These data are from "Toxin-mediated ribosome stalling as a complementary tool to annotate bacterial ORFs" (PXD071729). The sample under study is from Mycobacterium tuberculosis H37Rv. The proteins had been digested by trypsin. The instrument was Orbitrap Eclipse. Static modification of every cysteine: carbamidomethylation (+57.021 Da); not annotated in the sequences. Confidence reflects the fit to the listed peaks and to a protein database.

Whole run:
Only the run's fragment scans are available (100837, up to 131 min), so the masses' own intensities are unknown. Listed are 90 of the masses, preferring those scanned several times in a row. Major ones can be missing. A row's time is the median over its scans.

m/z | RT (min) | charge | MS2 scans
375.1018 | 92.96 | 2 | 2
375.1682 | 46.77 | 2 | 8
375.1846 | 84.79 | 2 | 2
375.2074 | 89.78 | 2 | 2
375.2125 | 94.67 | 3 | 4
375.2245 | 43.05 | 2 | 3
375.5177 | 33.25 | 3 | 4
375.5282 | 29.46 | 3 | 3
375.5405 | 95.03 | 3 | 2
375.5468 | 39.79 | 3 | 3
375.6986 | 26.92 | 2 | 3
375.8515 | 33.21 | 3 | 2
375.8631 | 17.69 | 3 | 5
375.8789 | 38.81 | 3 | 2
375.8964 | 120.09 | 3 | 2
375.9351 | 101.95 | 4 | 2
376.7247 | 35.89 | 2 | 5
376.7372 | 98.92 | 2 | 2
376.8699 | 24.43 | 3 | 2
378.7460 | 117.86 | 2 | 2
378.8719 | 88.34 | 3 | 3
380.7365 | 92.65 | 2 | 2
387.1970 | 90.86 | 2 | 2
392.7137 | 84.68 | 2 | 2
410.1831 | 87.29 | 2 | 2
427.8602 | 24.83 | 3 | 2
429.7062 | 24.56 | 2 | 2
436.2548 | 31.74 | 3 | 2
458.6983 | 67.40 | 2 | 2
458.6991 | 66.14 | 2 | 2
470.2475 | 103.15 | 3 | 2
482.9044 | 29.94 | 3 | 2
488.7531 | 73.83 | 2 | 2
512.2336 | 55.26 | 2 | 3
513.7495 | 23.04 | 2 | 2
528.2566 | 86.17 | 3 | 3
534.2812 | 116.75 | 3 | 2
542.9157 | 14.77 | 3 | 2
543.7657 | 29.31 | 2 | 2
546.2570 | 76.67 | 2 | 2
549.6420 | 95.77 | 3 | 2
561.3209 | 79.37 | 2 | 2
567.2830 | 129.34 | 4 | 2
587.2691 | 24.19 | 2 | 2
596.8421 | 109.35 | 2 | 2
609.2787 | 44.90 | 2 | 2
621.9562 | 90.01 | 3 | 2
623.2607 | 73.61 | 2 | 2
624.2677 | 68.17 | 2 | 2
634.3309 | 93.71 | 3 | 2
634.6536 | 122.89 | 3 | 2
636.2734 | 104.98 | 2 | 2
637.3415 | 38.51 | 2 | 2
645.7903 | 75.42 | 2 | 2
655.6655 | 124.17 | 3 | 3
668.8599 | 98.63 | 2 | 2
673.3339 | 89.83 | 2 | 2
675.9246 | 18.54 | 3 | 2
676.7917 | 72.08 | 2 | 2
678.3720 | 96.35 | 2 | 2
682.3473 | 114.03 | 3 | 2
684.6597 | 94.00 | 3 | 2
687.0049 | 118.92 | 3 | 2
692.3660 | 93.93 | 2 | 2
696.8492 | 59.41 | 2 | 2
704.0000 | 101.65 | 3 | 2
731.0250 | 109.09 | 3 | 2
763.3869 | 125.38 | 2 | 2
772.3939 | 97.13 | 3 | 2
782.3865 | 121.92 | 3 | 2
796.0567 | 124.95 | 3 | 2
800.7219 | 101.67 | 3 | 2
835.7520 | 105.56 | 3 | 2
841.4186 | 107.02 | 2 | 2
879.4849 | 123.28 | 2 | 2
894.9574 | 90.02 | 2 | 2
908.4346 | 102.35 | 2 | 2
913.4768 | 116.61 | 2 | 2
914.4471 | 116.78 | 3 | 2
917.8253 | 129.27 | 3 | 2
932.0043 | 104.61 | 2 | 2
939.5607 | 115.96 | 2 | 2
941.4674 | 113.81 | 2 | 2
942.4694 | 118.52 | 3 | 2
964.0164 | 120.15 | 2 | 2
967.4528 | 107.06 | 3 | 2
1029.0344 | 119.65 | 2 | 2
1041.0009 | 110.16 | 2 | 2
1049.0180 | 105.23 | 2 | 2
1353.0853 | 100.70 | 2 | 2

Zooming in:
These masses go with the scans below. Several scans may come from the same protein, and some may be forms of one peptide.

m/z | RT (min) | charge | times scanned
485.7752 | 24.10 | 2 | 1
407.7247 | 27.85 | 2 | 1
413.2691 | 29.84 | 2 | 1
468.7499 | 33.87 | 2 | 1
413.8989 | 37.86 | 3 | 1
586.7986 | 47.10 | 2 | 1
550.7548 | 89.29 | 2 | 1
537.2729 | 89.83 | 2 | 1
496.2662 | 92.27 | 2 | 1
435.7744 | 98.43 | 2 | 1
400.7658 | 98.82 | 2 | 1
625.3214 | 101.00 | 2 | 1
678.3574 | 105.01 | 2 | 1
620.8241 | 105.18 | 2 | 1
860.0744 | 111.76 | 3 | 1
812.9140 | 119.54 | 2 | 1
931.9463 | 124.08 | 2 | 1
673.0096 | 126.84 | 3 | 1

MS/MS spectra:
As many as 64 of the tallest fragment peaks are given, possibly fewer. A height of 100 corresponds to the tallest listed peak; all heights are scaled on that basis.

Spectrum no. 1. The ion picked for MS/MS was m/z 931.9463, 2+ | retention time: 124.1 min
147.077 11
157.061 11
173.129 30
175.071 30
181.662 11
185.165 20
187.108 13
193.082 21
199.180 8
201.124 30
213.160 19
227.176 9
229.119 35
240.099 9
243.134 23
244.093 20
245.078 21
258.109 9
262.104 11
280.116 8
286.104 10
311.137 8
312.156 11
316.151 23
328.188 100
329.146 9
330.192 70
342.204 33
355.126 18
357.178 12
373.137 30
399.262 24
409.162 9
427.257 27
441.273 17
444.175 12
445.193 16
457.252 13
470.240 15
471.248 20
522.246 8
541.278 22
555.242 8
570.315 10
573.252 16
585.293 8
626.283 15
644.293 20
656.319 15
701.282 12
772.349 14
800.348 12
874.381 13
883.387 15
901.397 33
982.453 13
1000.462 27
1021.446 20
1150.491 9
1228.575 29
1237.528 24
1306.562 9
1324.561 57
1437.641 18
Peak labels: a2 at 173.129, y2-18 at 175.071, y2 at 193.082, b2 at 201.124, y3-18 at 262.104, y3 at 280.116, int EQA-18 at 311.137, b3 at 316.151, int EQA at 329.146, int EVI at 342.204, int DEQ-18 at 355.126, int QEV at 357.178, int DEQ at 373.137, y4 at 409.162, int VIDL at 441.273, int DEQA at 444.175, b4 at 445.193, int DLLE at 471.248, y5 at 522.246, b5-18 at 555.242, b5 at 573.252, b6-18 at 626.283, b6 at 644.293, b7 at 772.349, b8-18 at 883.387, b8 at 901.397, b9-18 at 982.453, b9 at 1000.462, b11 at 1228.575
Rank 1: SIDEQAQEVIDLLESSS
Reliability: 99%
Not ruled out: nothing close
Probable co-eluting peptide: VLDVISSEFSMDAHADK, charge 2, m/z 932.45; its peaks: b2 at 213.160, b3 at 328.188, b4 at 427.257, y4 at 470.240, y5 at 541.278, y8 at 874.381, y9 at 1021.446, y10 at 1150.491, y11 at 1237.528, y12 at 1324.561, y13 at 1437.641

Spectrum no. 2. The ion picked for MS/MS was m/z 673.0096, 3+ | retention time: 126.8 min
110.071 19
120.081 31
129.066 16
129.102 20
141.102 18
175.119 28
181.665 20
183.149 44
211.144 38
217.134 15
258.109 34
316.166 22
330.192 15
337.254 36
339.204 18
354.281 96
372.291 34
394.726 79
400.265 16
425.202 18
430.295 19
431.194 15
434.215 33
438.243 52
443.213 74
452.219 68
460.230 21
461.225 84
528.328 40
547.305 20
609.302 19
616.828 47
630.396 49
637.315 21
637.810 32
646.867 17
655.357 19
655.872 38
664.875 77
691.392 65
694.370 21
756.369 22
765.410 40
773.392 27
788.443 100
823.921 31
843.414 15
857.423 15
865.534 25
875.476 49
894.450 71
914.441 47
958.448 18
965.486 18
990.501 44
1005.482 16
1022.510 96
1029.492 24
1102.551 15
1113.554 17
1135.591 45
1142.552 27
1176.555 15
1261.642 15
Peak labels: immonium H at 110.071, immonium F at 120.081, b2 at 129.066, y1-18 at 129.102, b3 at 258.109, y6^2+ at 394.726, y3 at 400.265, y7^2+ at 438.243, y4 at 528.328, b6 at 609.302, y5 at 691.392, b7 at 756.369, y13^2+ at 773.392, y6 at 788.443, y14^2+ at 823.921, b8 at 857.423, y7 at 875.476, b9 at 914.441, y8 at 990.501, b11 at 1142.552
Rank 1: AGEITHFTGIDSPYQRPK
Reliability: 99%
Not ruled out: nothing close

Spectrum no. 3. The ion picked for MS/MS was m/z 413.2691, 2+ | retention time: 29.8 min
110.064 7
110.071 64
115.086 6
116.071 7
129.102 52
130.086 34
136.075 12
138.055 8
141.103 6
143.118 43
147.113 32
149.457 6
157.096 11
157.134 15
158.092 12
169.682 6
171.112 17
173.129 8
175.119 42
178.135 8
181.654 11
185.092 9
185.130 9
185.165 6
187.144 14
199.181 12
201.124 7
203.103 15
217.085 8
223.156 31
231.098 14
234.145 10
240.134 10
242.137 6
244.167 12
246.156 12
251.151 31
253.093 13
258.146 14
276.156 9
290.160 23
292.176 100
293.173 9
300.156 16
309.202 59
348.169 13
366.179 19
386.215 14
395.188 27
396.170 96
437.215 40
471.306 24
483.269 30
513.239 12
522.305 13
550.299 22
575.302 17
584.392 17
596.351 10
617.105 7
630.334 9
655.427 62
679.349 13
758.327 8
Peak labels: y1-18 at 129.102, y1-17 at 130.086, a2 at 143.118, y1 at 147.113, b2 at 171.112, y2 at 244.167, y4 at 471.306, y5 at 584.392, y6 at 655.427
Rank 1: AVAIARPK
Reliability: 75%
Not ruled out: AVALARPK 20%
The I/L forms fit the peaks equally well.
Probable co-eluting peptide: HLDALEK, charge 2, m/z 413.23; its peaks: b2 at 251.151, y2 at 276.156, b3 at 366.179, b4 at 437.215, b5 at 550.299, y5 at 575.302

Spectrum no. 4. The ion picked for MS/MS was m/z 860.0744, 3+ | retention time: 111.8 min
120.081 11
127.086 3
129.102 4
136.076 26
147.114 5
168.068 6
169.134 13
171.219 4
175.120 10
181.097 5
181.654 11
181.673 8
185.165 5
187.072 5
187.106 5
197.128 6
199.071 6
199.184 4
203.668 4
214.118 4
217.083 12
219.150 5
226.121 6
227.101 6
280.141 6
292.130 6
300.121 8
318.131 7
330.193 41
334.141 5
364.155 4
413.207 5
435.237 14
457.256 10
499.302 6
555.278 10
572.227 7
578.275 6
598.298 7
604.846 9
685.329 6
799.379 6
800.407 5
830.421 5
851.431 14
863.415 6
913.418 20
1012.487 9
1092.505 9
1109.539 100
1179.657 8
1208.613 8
Peak labels: immonium F at 120.081, immonium Y at 136.076, int VP-28 at 169.134, y1 at 175.120, int AD at 187.072, int VP at 197.128, b2-18 at 199.071, int VN at 214.118, b2 at 217.083, int YQ at 292.130, b3-18 at 300.121, b3 at 318.131, int FAD at 334.141, b4-18 at 413.207, y3 at 435.237, y9^2+ at 555.278, y4 at 598.298, y5 at 685.329, y6 at 799.379, b8 at 863.415, y7 at 913.418, y8 at 1012.487, y9-17 at 1092.505, y9 at 1109.539, y10 at 1208.613
Rank 1: TDTLFADVSEYQVPVNNSYPYR
Reliability: 99%
Not ruled out: nothing close

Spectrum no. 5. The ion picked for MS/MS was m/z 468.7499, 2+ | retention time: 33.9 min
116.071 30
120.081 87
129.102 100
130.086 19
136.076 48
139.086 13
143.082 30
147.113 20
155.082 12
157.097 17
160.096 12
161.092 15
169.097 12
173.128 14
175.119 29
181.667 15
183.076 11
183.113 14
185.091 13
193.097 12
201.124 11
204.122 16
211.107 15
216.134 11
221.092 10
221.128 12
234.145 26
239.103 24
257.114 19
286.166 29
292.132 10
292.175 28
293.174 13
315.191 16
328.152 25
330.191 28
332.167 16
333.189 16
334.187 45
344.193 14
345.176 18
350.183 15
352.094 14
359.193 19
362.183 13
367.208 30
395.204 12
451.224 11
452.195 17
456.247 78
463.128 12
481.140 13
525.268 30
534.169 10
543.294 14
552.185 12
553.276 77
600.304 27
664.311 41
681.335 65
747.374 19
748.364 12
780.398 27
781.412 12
Peak labels: a2 at 129.102, immonium Y at 136.076, b2-18 at 139.086, b2 at 157.097, y1 at 175.119, y6-18^2+ at 332.167, y3 at 333.189, y5 at 553.276, y6-17 at 664.311, y6 at 681.335, y7 at 780.398
Rank 1: GVVQGYSAR
Reliability: 98%
Not ruled out: nothing close

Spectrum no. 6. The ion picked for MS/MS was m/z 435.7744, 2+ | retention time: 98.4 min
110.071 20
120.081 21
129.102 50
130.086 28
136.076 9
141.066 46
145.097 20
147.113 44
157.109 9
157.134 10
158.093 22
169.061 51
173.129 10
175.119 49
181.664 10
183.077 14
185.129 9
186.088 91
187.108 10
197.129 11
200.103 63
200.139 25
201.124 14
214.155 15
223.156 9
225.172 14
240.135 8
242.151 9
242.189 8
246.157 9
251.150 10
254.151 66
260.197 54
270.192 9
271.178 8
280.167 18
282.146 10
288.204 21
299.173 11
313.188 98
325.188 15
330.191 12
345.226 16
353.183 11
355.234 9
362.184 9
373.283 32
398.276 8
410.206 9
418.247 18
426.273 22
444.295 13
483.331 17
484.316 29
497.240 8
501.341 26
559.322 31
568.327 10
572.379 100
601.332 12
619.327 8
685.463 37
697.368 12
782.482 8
Peak labels: y1-18 at 129.102, y1-17 at 130.086, y1 at 147.113, a2 at 158.093, b2-17 at 169.061, b2 at 186.088, y2-18 at 242.189, y2 at 260.197, a3 at 271.178, b3-17 at 282.146, b3 at 299.173, int IAQ at 313.188, b4-17 at 353.183, int QIL at 355.234, y3 at 373.283, int IAQI at 426.273, y4-18 at 483.331, y4-17 at 484.316, y4 at 501.341, y5 at 572.379, y6 at 685.463, y7-17 at 782.482
Rank 1: ANIAQILK
Reliability: 99%
Not ruled out: nothing close

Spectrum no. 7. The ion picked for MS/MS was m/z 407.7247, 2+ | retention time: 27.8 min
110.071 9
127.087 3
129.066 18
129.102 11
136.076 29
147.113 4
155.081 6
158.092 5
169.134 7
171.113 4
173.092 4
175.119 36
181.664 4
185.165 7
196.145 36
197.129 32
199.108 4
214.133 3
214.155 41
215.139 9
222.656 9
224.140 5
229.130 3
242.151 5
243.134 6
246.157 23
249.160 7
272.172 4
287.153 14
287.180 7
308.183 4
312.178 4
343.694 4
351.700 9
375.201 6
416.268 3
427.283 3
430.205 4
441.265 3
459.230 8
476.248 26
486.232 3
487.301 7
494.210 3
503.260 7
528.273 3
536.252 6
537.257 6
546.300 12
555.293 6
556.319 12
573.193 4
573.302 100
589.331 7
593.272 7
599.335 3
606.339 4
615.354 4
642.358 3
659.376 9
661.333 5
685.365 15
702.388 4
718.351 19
Peak labels: y1-17 at 158.092, int PT-28 at 171.113, y1 at 175.119, int PT at 199.108, a2 at 214.155, b2-18 at 224.140, y2-17 at 229.130, b2 at 242.151, y2 at 246.157, y5^2+ at 287.153, y6^2+ at 343.694, y3 at 375.201, y4 at 476.248, y5-18 at 555.293, y5 at 573.302
Rank 1: QIPTEAR
Reliability: 99%
Not ruled out: nothing close

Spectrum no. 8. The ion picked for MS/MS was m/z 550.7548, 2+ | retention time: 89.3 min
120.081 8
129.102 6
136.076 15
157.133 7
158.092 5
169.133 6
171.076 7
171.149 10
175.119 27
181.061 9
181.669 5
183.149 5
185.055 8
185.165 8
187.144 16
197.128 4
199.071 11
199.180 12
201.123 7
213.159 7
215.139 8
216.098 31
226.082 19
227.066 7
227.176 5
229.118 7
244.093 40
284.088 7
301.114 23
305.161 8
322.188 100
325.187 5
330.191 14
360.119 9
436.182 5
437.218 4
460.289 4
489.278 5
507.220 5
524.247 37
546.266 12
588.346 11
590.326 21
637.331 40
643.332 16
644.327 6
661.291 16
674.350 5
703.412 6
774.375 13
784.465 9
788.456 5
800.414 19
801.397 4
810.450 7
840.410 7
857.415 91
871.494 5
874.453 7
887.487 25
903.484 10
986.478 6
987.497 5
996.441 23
Peak labels: immonium F at 120.081, immonium Y at 136.076, y1-17 at 158.092, y1 at 175.119, int IS at 201.123, a2 at 216.098, b2-18 at 226.082, b2-17 at 227.066, b2 at 244.093, b3-17 at 284.088, b3 at 301.114, y2-17 at 305.161, y2 at 322.188, y3 at 437.218, y4-17 at 507.220, y4 at 524.247, y5 at 637.331, y7 at 857.415
Rank 1: NEGYISDFR
Reliability: 99%
Not ruled out: nothing close
Probable co-eluting peptide: LDSPVQLTAR, charge 2, m/z 550.31; its peaks: b2 at 229.118, y4 at 460.289, y5 at 588.346, y7 at 784.465, y8 at 871.494

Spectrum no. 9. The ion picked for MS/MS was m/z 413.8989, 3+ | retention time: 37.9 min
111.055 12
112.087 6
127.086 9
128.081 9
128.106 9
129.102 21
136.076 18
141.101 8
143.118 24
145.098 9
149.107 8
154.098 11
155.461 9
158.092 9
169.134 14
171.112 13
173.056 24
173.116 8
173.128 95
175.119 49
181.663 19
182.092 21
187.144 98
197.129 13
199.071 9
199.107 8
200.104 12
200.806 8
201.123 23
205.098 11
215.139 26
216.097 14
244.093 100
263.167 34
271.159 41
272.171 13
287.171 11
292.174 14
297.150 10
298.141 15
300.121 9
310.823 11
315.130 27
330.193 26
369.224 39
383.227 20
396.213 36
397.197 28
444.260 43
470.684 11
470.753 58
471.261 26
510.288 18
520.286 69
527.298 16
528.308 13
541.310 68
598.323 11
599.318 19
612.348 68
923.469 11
Peak labels: immonium R-17 at 112.087, y1-17 at 158.092, a2 at 173.128, y1 at 175.119, b2 at 201.123, y4^2+ at 263.167, y2 at 272.171, int AQD at 315.130, y3 at 369.224, b4-18 at 383.227, y8^2+ at 470.753, y9^2+ at 520.286, y8-17 at 923.469
Rank 1: SLVTAQDRPPR
Reliability: 99%
Not ruled out: nothing close

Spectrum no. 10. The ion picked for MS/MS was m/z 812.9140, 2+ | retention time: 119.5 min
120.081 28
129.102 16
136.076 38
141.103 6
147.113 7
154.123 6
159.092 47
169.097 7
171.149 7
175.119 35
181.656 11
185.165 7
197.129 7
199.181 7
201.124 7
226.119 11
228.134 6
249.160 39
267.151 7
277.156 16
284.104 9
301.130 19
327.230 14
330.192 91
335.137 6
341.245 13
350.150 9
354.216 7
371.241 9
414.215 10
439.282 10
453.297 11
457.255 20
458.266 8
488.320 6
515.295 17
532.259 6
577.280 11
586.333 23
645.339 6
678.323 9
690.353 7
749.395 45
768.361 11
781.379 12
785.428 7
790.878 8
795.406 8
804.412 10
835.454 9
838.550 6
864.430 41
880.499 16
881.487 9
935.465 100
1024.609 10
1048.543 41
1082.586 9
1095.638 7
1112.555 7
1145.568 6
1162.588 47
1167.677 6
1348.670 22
Peak labels: immonium Y at 136.076, immonium W at 159.092, y1 at 175.119, int PV at 197.129, int NL at 228.134, a2 at 249.160, b2 at 277.156, int WN at 301.130, int YW at 350.150, y3-17 at 354.216, y3 at 371.241, int WNL at 414.215, y5 at 515.295, b4 at 577.280, y6 at 586.333, y7 at 749.395, y8 at 864.430, y9 at 935.465, y10 at 1048.543, y11-17 at 1145.568, y11 at 1162.588, y12 at 1348.670
Rank 1: LYWNLADYAGSPVR
Reliability: 99%
Not ruled out: nothing close

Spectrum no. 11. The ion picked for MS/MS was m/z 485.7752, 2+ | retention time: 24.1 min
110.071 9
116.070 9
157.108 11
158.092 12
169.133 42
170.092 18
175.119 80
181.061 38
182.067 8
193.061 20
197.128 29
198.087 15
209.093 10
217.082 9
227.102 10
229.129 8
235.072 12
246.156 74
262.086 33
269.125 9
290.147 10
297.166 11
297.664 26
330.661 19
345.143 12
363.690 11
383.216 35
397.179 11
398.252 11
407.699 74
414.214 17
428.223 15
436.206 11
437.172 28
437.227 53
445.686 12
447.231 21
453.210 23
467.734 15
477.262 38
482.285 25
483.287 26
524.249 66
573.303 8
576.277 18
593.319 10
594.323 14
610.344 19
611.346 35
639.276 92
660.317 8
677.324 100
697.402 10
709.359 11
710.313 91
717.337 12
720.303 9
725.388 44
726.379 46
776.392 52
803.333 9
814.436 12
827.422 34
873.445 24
Compared with scan 7, the neutral mass is about 156.10 Da heavier. Recurring here: scan 7's y1, y2 and y5. Moved by the same mass: that scan's b2 to 398.252 (b3 here).
Peak labels: y1-18 at 157.108, y1-17 at 158.092, y1 at 175.119, y2-17 at 229.129, y2 at 246.156, b3 at 398.252, p-17^2+ at 477.262, y5 at 573.303, a6 at 697.402, b6 at 725.388, y7 at 814.436
Rank 1: RQIPTEAR
Reliability: 98%
Not ruled out: nothing close
Probable co-eluting peptide: NM[Oxidation]ADAYDR, charge 2, m/z 486.20; its peaks: b2 at 262.086, y2 at 290.147, y3 at 453.210, y4 at 524.249, y5 at 639.276, y6 at 710.313

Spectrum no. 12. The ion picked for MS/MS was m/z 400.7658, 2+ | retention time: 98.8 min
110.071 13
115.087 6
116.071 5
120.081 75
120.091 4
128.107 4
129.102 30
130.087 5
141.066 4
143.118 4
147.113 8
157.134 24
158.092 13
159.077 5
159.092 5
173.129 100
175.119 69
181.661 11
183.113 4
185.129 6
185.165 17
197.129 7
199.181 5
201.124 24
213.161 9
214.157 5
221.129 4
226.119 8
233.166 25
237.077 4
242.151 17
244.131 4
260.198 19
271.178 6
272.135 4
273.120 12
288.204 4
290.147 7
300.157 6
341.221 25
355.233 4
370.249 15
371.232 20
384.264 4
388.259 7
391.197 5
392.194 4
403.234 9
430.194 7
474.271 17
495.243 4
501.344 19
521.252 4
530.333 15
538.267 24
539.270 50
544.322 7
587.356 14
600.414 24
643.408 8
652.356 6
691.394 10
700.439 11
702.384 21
Peak labels: y1-18 at 129.102, y1-17 at 130.087, y1 at 147.113, a2 at 173.129, b2-18 at 183.113, b2 at 201.124, y2 at 260.198, int VIQ at 341.221, y3-18 at 370.249, y3-17 at 371.232, y3 at 388.259, y4 at 501.344, y5 at 600.414
Rank 1: SLVIQLK
Reliability: 99%
Not ruled out: nothing close

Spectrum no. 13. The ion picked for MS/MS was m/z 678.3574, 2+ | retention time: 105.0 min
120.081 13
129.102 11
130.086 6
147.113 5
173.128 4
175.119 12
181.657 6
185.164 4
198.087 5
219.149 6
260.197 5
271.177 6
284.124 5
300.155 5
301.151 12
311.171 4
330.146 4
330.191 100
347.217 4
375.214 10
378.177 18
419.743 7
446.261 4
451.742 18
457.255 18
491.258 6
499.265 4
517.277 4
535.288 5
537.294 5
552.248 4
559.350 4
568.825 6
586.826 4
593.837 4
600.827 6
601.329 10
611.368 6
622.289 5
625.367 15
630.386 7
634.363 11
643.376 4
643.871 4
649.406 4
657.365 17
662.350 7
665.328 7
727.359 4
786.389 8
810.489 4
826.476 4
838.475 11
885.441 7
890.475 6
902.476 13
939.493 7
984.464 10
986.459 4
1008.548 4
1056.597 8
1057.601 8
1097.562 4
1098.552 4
Peak labels: y1 at 175.119, b9^2+ at 499.265, y6 at 786.389, y7 at 885.441, y9 at 1098.552
Rank 1: SAVRGVYTYSPR
Reliability: 90%
Not ruled out: nothing close
Probable co-eluting peptide: KGDPTLDAGELLK, charge 2, m/z 678.87; its peaks: y1 at 147.113, y2 at 260.197, b3 at 301.151, y6 at 630.386, b7 at 727.359, b10 at 984.464, y10 at 1056.597

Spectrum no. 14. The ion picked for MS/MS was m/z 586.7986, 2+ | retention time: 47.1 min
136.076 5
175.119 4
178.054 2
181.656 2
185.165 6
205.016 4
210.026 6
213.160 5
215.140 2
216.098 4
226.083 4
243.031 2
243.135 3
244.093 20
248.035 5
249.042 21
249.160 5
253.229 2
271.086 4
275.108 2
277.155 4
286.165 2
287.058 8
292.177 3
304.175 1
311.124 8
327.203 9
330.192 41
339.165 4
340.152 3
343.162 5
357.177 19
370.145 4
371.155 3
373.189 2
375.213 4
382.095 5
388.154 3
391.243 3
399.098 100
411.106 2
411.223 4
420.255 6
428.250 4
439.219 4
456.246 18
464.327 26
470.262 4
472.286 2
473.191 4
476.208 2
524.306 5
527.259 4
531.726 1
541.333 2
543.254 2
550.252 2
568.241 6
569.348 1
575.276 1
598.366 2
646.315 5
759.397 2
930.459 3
Peak labels: y1 at 175.119, a2 at 215.140, b2 at 243.135, y4 at 476.208, y5 at 575.276, y6 at 646.315, y7 at 759.397, y9 at 930.459
Rank 1: LEGNIAVGEDR
Reliability: 85%
Not ruled out: nothing close

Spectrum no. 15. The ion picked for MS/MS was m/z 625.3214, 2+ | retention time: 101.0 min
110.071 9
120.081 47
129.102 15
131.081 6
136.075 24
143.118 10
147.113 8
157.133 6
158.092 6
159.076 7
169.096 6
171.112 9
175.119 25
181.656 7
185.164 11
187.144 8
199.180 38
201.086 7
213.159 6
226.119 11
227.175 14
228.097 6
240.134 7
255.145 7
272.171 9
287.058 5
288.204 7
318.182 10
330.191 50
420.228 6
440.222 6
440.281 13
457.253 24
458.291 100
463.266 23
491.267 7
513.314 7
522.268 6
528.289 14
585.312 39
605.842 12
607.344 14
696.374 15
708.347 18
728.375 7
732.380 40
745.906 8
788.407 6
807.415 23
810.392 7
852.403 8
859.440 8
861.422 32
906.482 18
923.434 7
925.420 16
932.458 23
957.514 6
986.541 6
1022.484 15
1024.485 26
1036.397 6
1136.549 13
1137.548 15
Peak labels: immonium F at 120.081, a2 at 143.118, y1-17 at 158.092, b2 at 171.112, y1 at 175.119, int GAP at 226.119, b3 at 318.182, y4-17 at 440.222, y4 at 457.253, y5 at 528.289, y6 at 585.312, y7 at 732.380, y8 at 861.422, y9 at 932.458, y11 at 1136.549, y11 isotope at 1137.548
Rank 1: IGFAEFGAPQGR
Reliability: 99%
Not ruled out: nothing close

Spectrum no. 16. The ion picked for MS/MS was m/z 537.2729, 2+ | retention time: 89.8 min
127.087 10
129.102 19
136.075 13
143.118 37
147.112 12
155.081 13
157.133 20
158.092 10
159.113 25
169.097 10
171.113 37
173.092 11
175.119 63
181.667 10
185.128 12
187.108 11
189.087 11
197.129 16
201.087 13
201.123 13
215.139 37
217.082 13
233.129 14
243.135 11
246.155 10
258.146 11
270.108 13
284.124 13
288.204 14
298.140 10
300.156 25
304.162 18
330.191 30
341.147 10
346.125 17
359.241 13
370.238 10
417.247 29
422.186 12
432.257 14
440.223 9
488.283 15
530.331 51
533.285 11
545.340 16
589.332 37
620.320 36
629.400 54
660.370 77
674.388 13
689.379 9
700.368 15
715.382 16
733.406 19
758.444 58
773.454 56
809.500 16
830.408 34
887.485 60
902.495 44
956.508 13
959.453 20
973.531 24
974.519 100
Peak labels: a2 at 127.087, b2 at 155.081, y1-17 at 158.092, y1 at 175.119, b3 at 270.108, b4 at 341.147, y5 at 533.285, y6 at 620.320, y7-18 at 715.382, y7 at 733.406
Rank 1: GPDAISGGLMR
Reliability: 90%
Not ruled out: nothing close
Probable co-eluting peptide: VAEIATELAR, charge 2, m/z 536.80; its peaks: b2 at 171.113, y2 at 246.155, b3 at 300.156, y3 at 359.241, y4 at 488.283, y5 at 589.332, y6 at 660.370, y7 at 773.454, y8 at 902.495, y9 at 973.531

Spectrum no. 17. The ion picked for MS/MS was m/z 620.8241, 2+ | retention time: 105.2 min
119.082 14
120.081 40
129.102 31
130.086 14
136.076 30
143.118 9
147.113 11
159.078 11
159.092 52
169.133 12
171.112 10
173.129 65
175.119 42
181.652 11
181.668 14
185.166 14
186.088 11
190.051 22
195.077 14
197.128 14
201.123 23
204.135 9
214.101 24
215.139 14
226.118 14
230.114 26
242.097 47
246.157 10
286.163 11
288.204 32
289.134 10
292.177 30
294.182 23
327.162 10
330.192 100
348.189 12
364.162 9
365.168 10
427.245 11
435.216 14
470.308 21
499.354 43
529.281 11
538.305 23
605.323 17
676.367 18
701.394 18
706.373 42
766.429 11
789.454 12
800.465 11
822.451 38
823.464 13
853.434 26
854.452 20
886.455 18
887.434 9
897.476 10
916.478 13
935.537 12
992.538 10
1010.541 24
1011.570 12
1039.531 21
Peak labels: immonium F at 120.081, y1-18 at 129.102, y1-17 at 130.086, y1 at 147.113, immonium W at 159.092, a2 at 173.129, b2 at 201.123, y2 at 204.135, y4 at 348.189, y5 at 435.216, y7 at 605.323, y8 at 706.373, y9 at 853.434, y10 at 1039.531
Rank 1: TVWFTGLSGSGK with an M+1 precursor
Reliability: 99%
Not ruled out: nothing close

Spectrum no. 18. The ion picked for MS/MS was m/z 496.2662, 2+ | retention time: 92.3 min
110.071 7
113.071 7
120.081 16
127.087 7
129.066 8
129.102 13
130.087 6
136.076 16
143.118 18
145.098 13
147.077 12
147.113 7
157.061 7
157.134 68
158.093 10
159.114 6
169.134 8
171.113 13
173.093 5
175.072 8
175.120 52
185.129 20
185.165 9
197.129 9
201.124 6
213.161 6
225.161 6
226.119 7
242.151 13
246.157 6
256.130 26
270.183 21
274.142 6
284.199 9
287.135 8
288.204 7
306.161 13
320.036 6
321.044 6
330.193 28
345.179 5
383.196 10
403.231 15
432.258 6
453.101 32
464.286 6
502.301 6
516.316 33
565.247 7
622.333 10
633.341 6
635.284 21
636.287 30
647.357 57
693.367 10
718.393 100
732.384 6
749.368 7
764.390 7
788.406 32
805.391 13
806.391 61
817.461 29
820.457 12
Peak labels: a2 at 147.077, b2-18 at 157.061, y1-17 at 158.093, b2 at 175.072, y1 at 175.120, b3-18 at 256.130, b3 at 274.142, y2-17 at 287.135, b4 at 345.179, y3 at 403.231, y4 at 516.316, y5 at 647.357, y6 at 718.393, y7 at 817.461
Rank 1: SSVAMLVER
Reliability: 98%
Not ruled out: nothing close

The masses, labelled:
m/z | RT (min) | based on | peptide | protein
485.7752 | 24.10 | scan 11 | RQIPTEAR | Conserved protein (O05293)
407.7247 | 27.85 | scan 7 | QIPTEAR | Conserved protein (O05293)
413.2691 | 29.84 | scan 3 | AVAIARPK (I or L uncertain) | Conserved protein (O05293)
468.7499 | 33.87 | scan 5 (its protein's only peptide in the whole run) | GVVQGYSAR | lrpA (rests on one peptide)
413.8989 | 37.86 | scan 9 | SLVTAQDRPPR | cysNC
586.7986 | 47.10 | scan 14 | LEGNIAVGEDR | Conserved protein (O05293)
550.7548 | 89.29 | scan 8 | NEGYISDFR | rpsH
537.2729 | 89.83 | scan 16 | GPDAISGGLMR | Conserved protein (O05293)
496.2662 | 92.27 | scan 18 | SSVAMLVER | cysNC
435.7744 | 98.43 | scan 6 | ANIAQILK | rpsH
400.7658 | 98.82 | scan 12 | SLVIQLK | rpsH
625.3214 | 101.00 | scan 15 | IGFAEFGAPQGR | Conserved protein (O05293)
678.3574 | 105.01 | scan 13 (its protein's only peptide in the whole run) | SAVRGVYTYSPR | Lipoprotein (O53716) (rests on one peptide)
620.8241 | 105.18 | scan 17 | TVWFTGLSGSGK with an M+1 precursor | cysNC
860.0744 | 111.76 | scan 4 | TDTLFADVSEYQVPVNNSYPYR | Rv3766
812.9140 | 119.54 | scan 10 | LYWNLADYAGSPVR | Rv3766
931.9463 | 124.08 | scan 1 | SIDEQAQEVIDLLESSS | cysNC
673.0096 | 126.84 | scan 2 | AGEITHFTGIDSPYQRPK | cysNC

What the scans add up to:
- Scans 1, 2, 9, 17 and 18: 5 peptides of Bifunctional enzyme CysN/CysC (cysNC, P9WNM5). These scans cover residues 432-442, 445-465, 570-587 and 598-614 of its 614 residues.
- Scans 3, 7, 11, 14, 15 and 16: 6 peptides of Conserved protein (Rv1191, O05293). These scans cover residues 2-20, 22-33, 46-53 and 138-148 of its 304 residues.
- Scans 4 and 10: 2 peptides of Uncharacterized protein Rv3766 (Rv3766, O69731). These scans cover residues 2-23 and 112-125 of its 274 residues.
- Scans 6, 8 and 12: 3 peptides of Small ribosomal subunit protein uS8 (rpsH, P9WH27). These scans cover residues 34-50 and 59-65 of its 132 residues.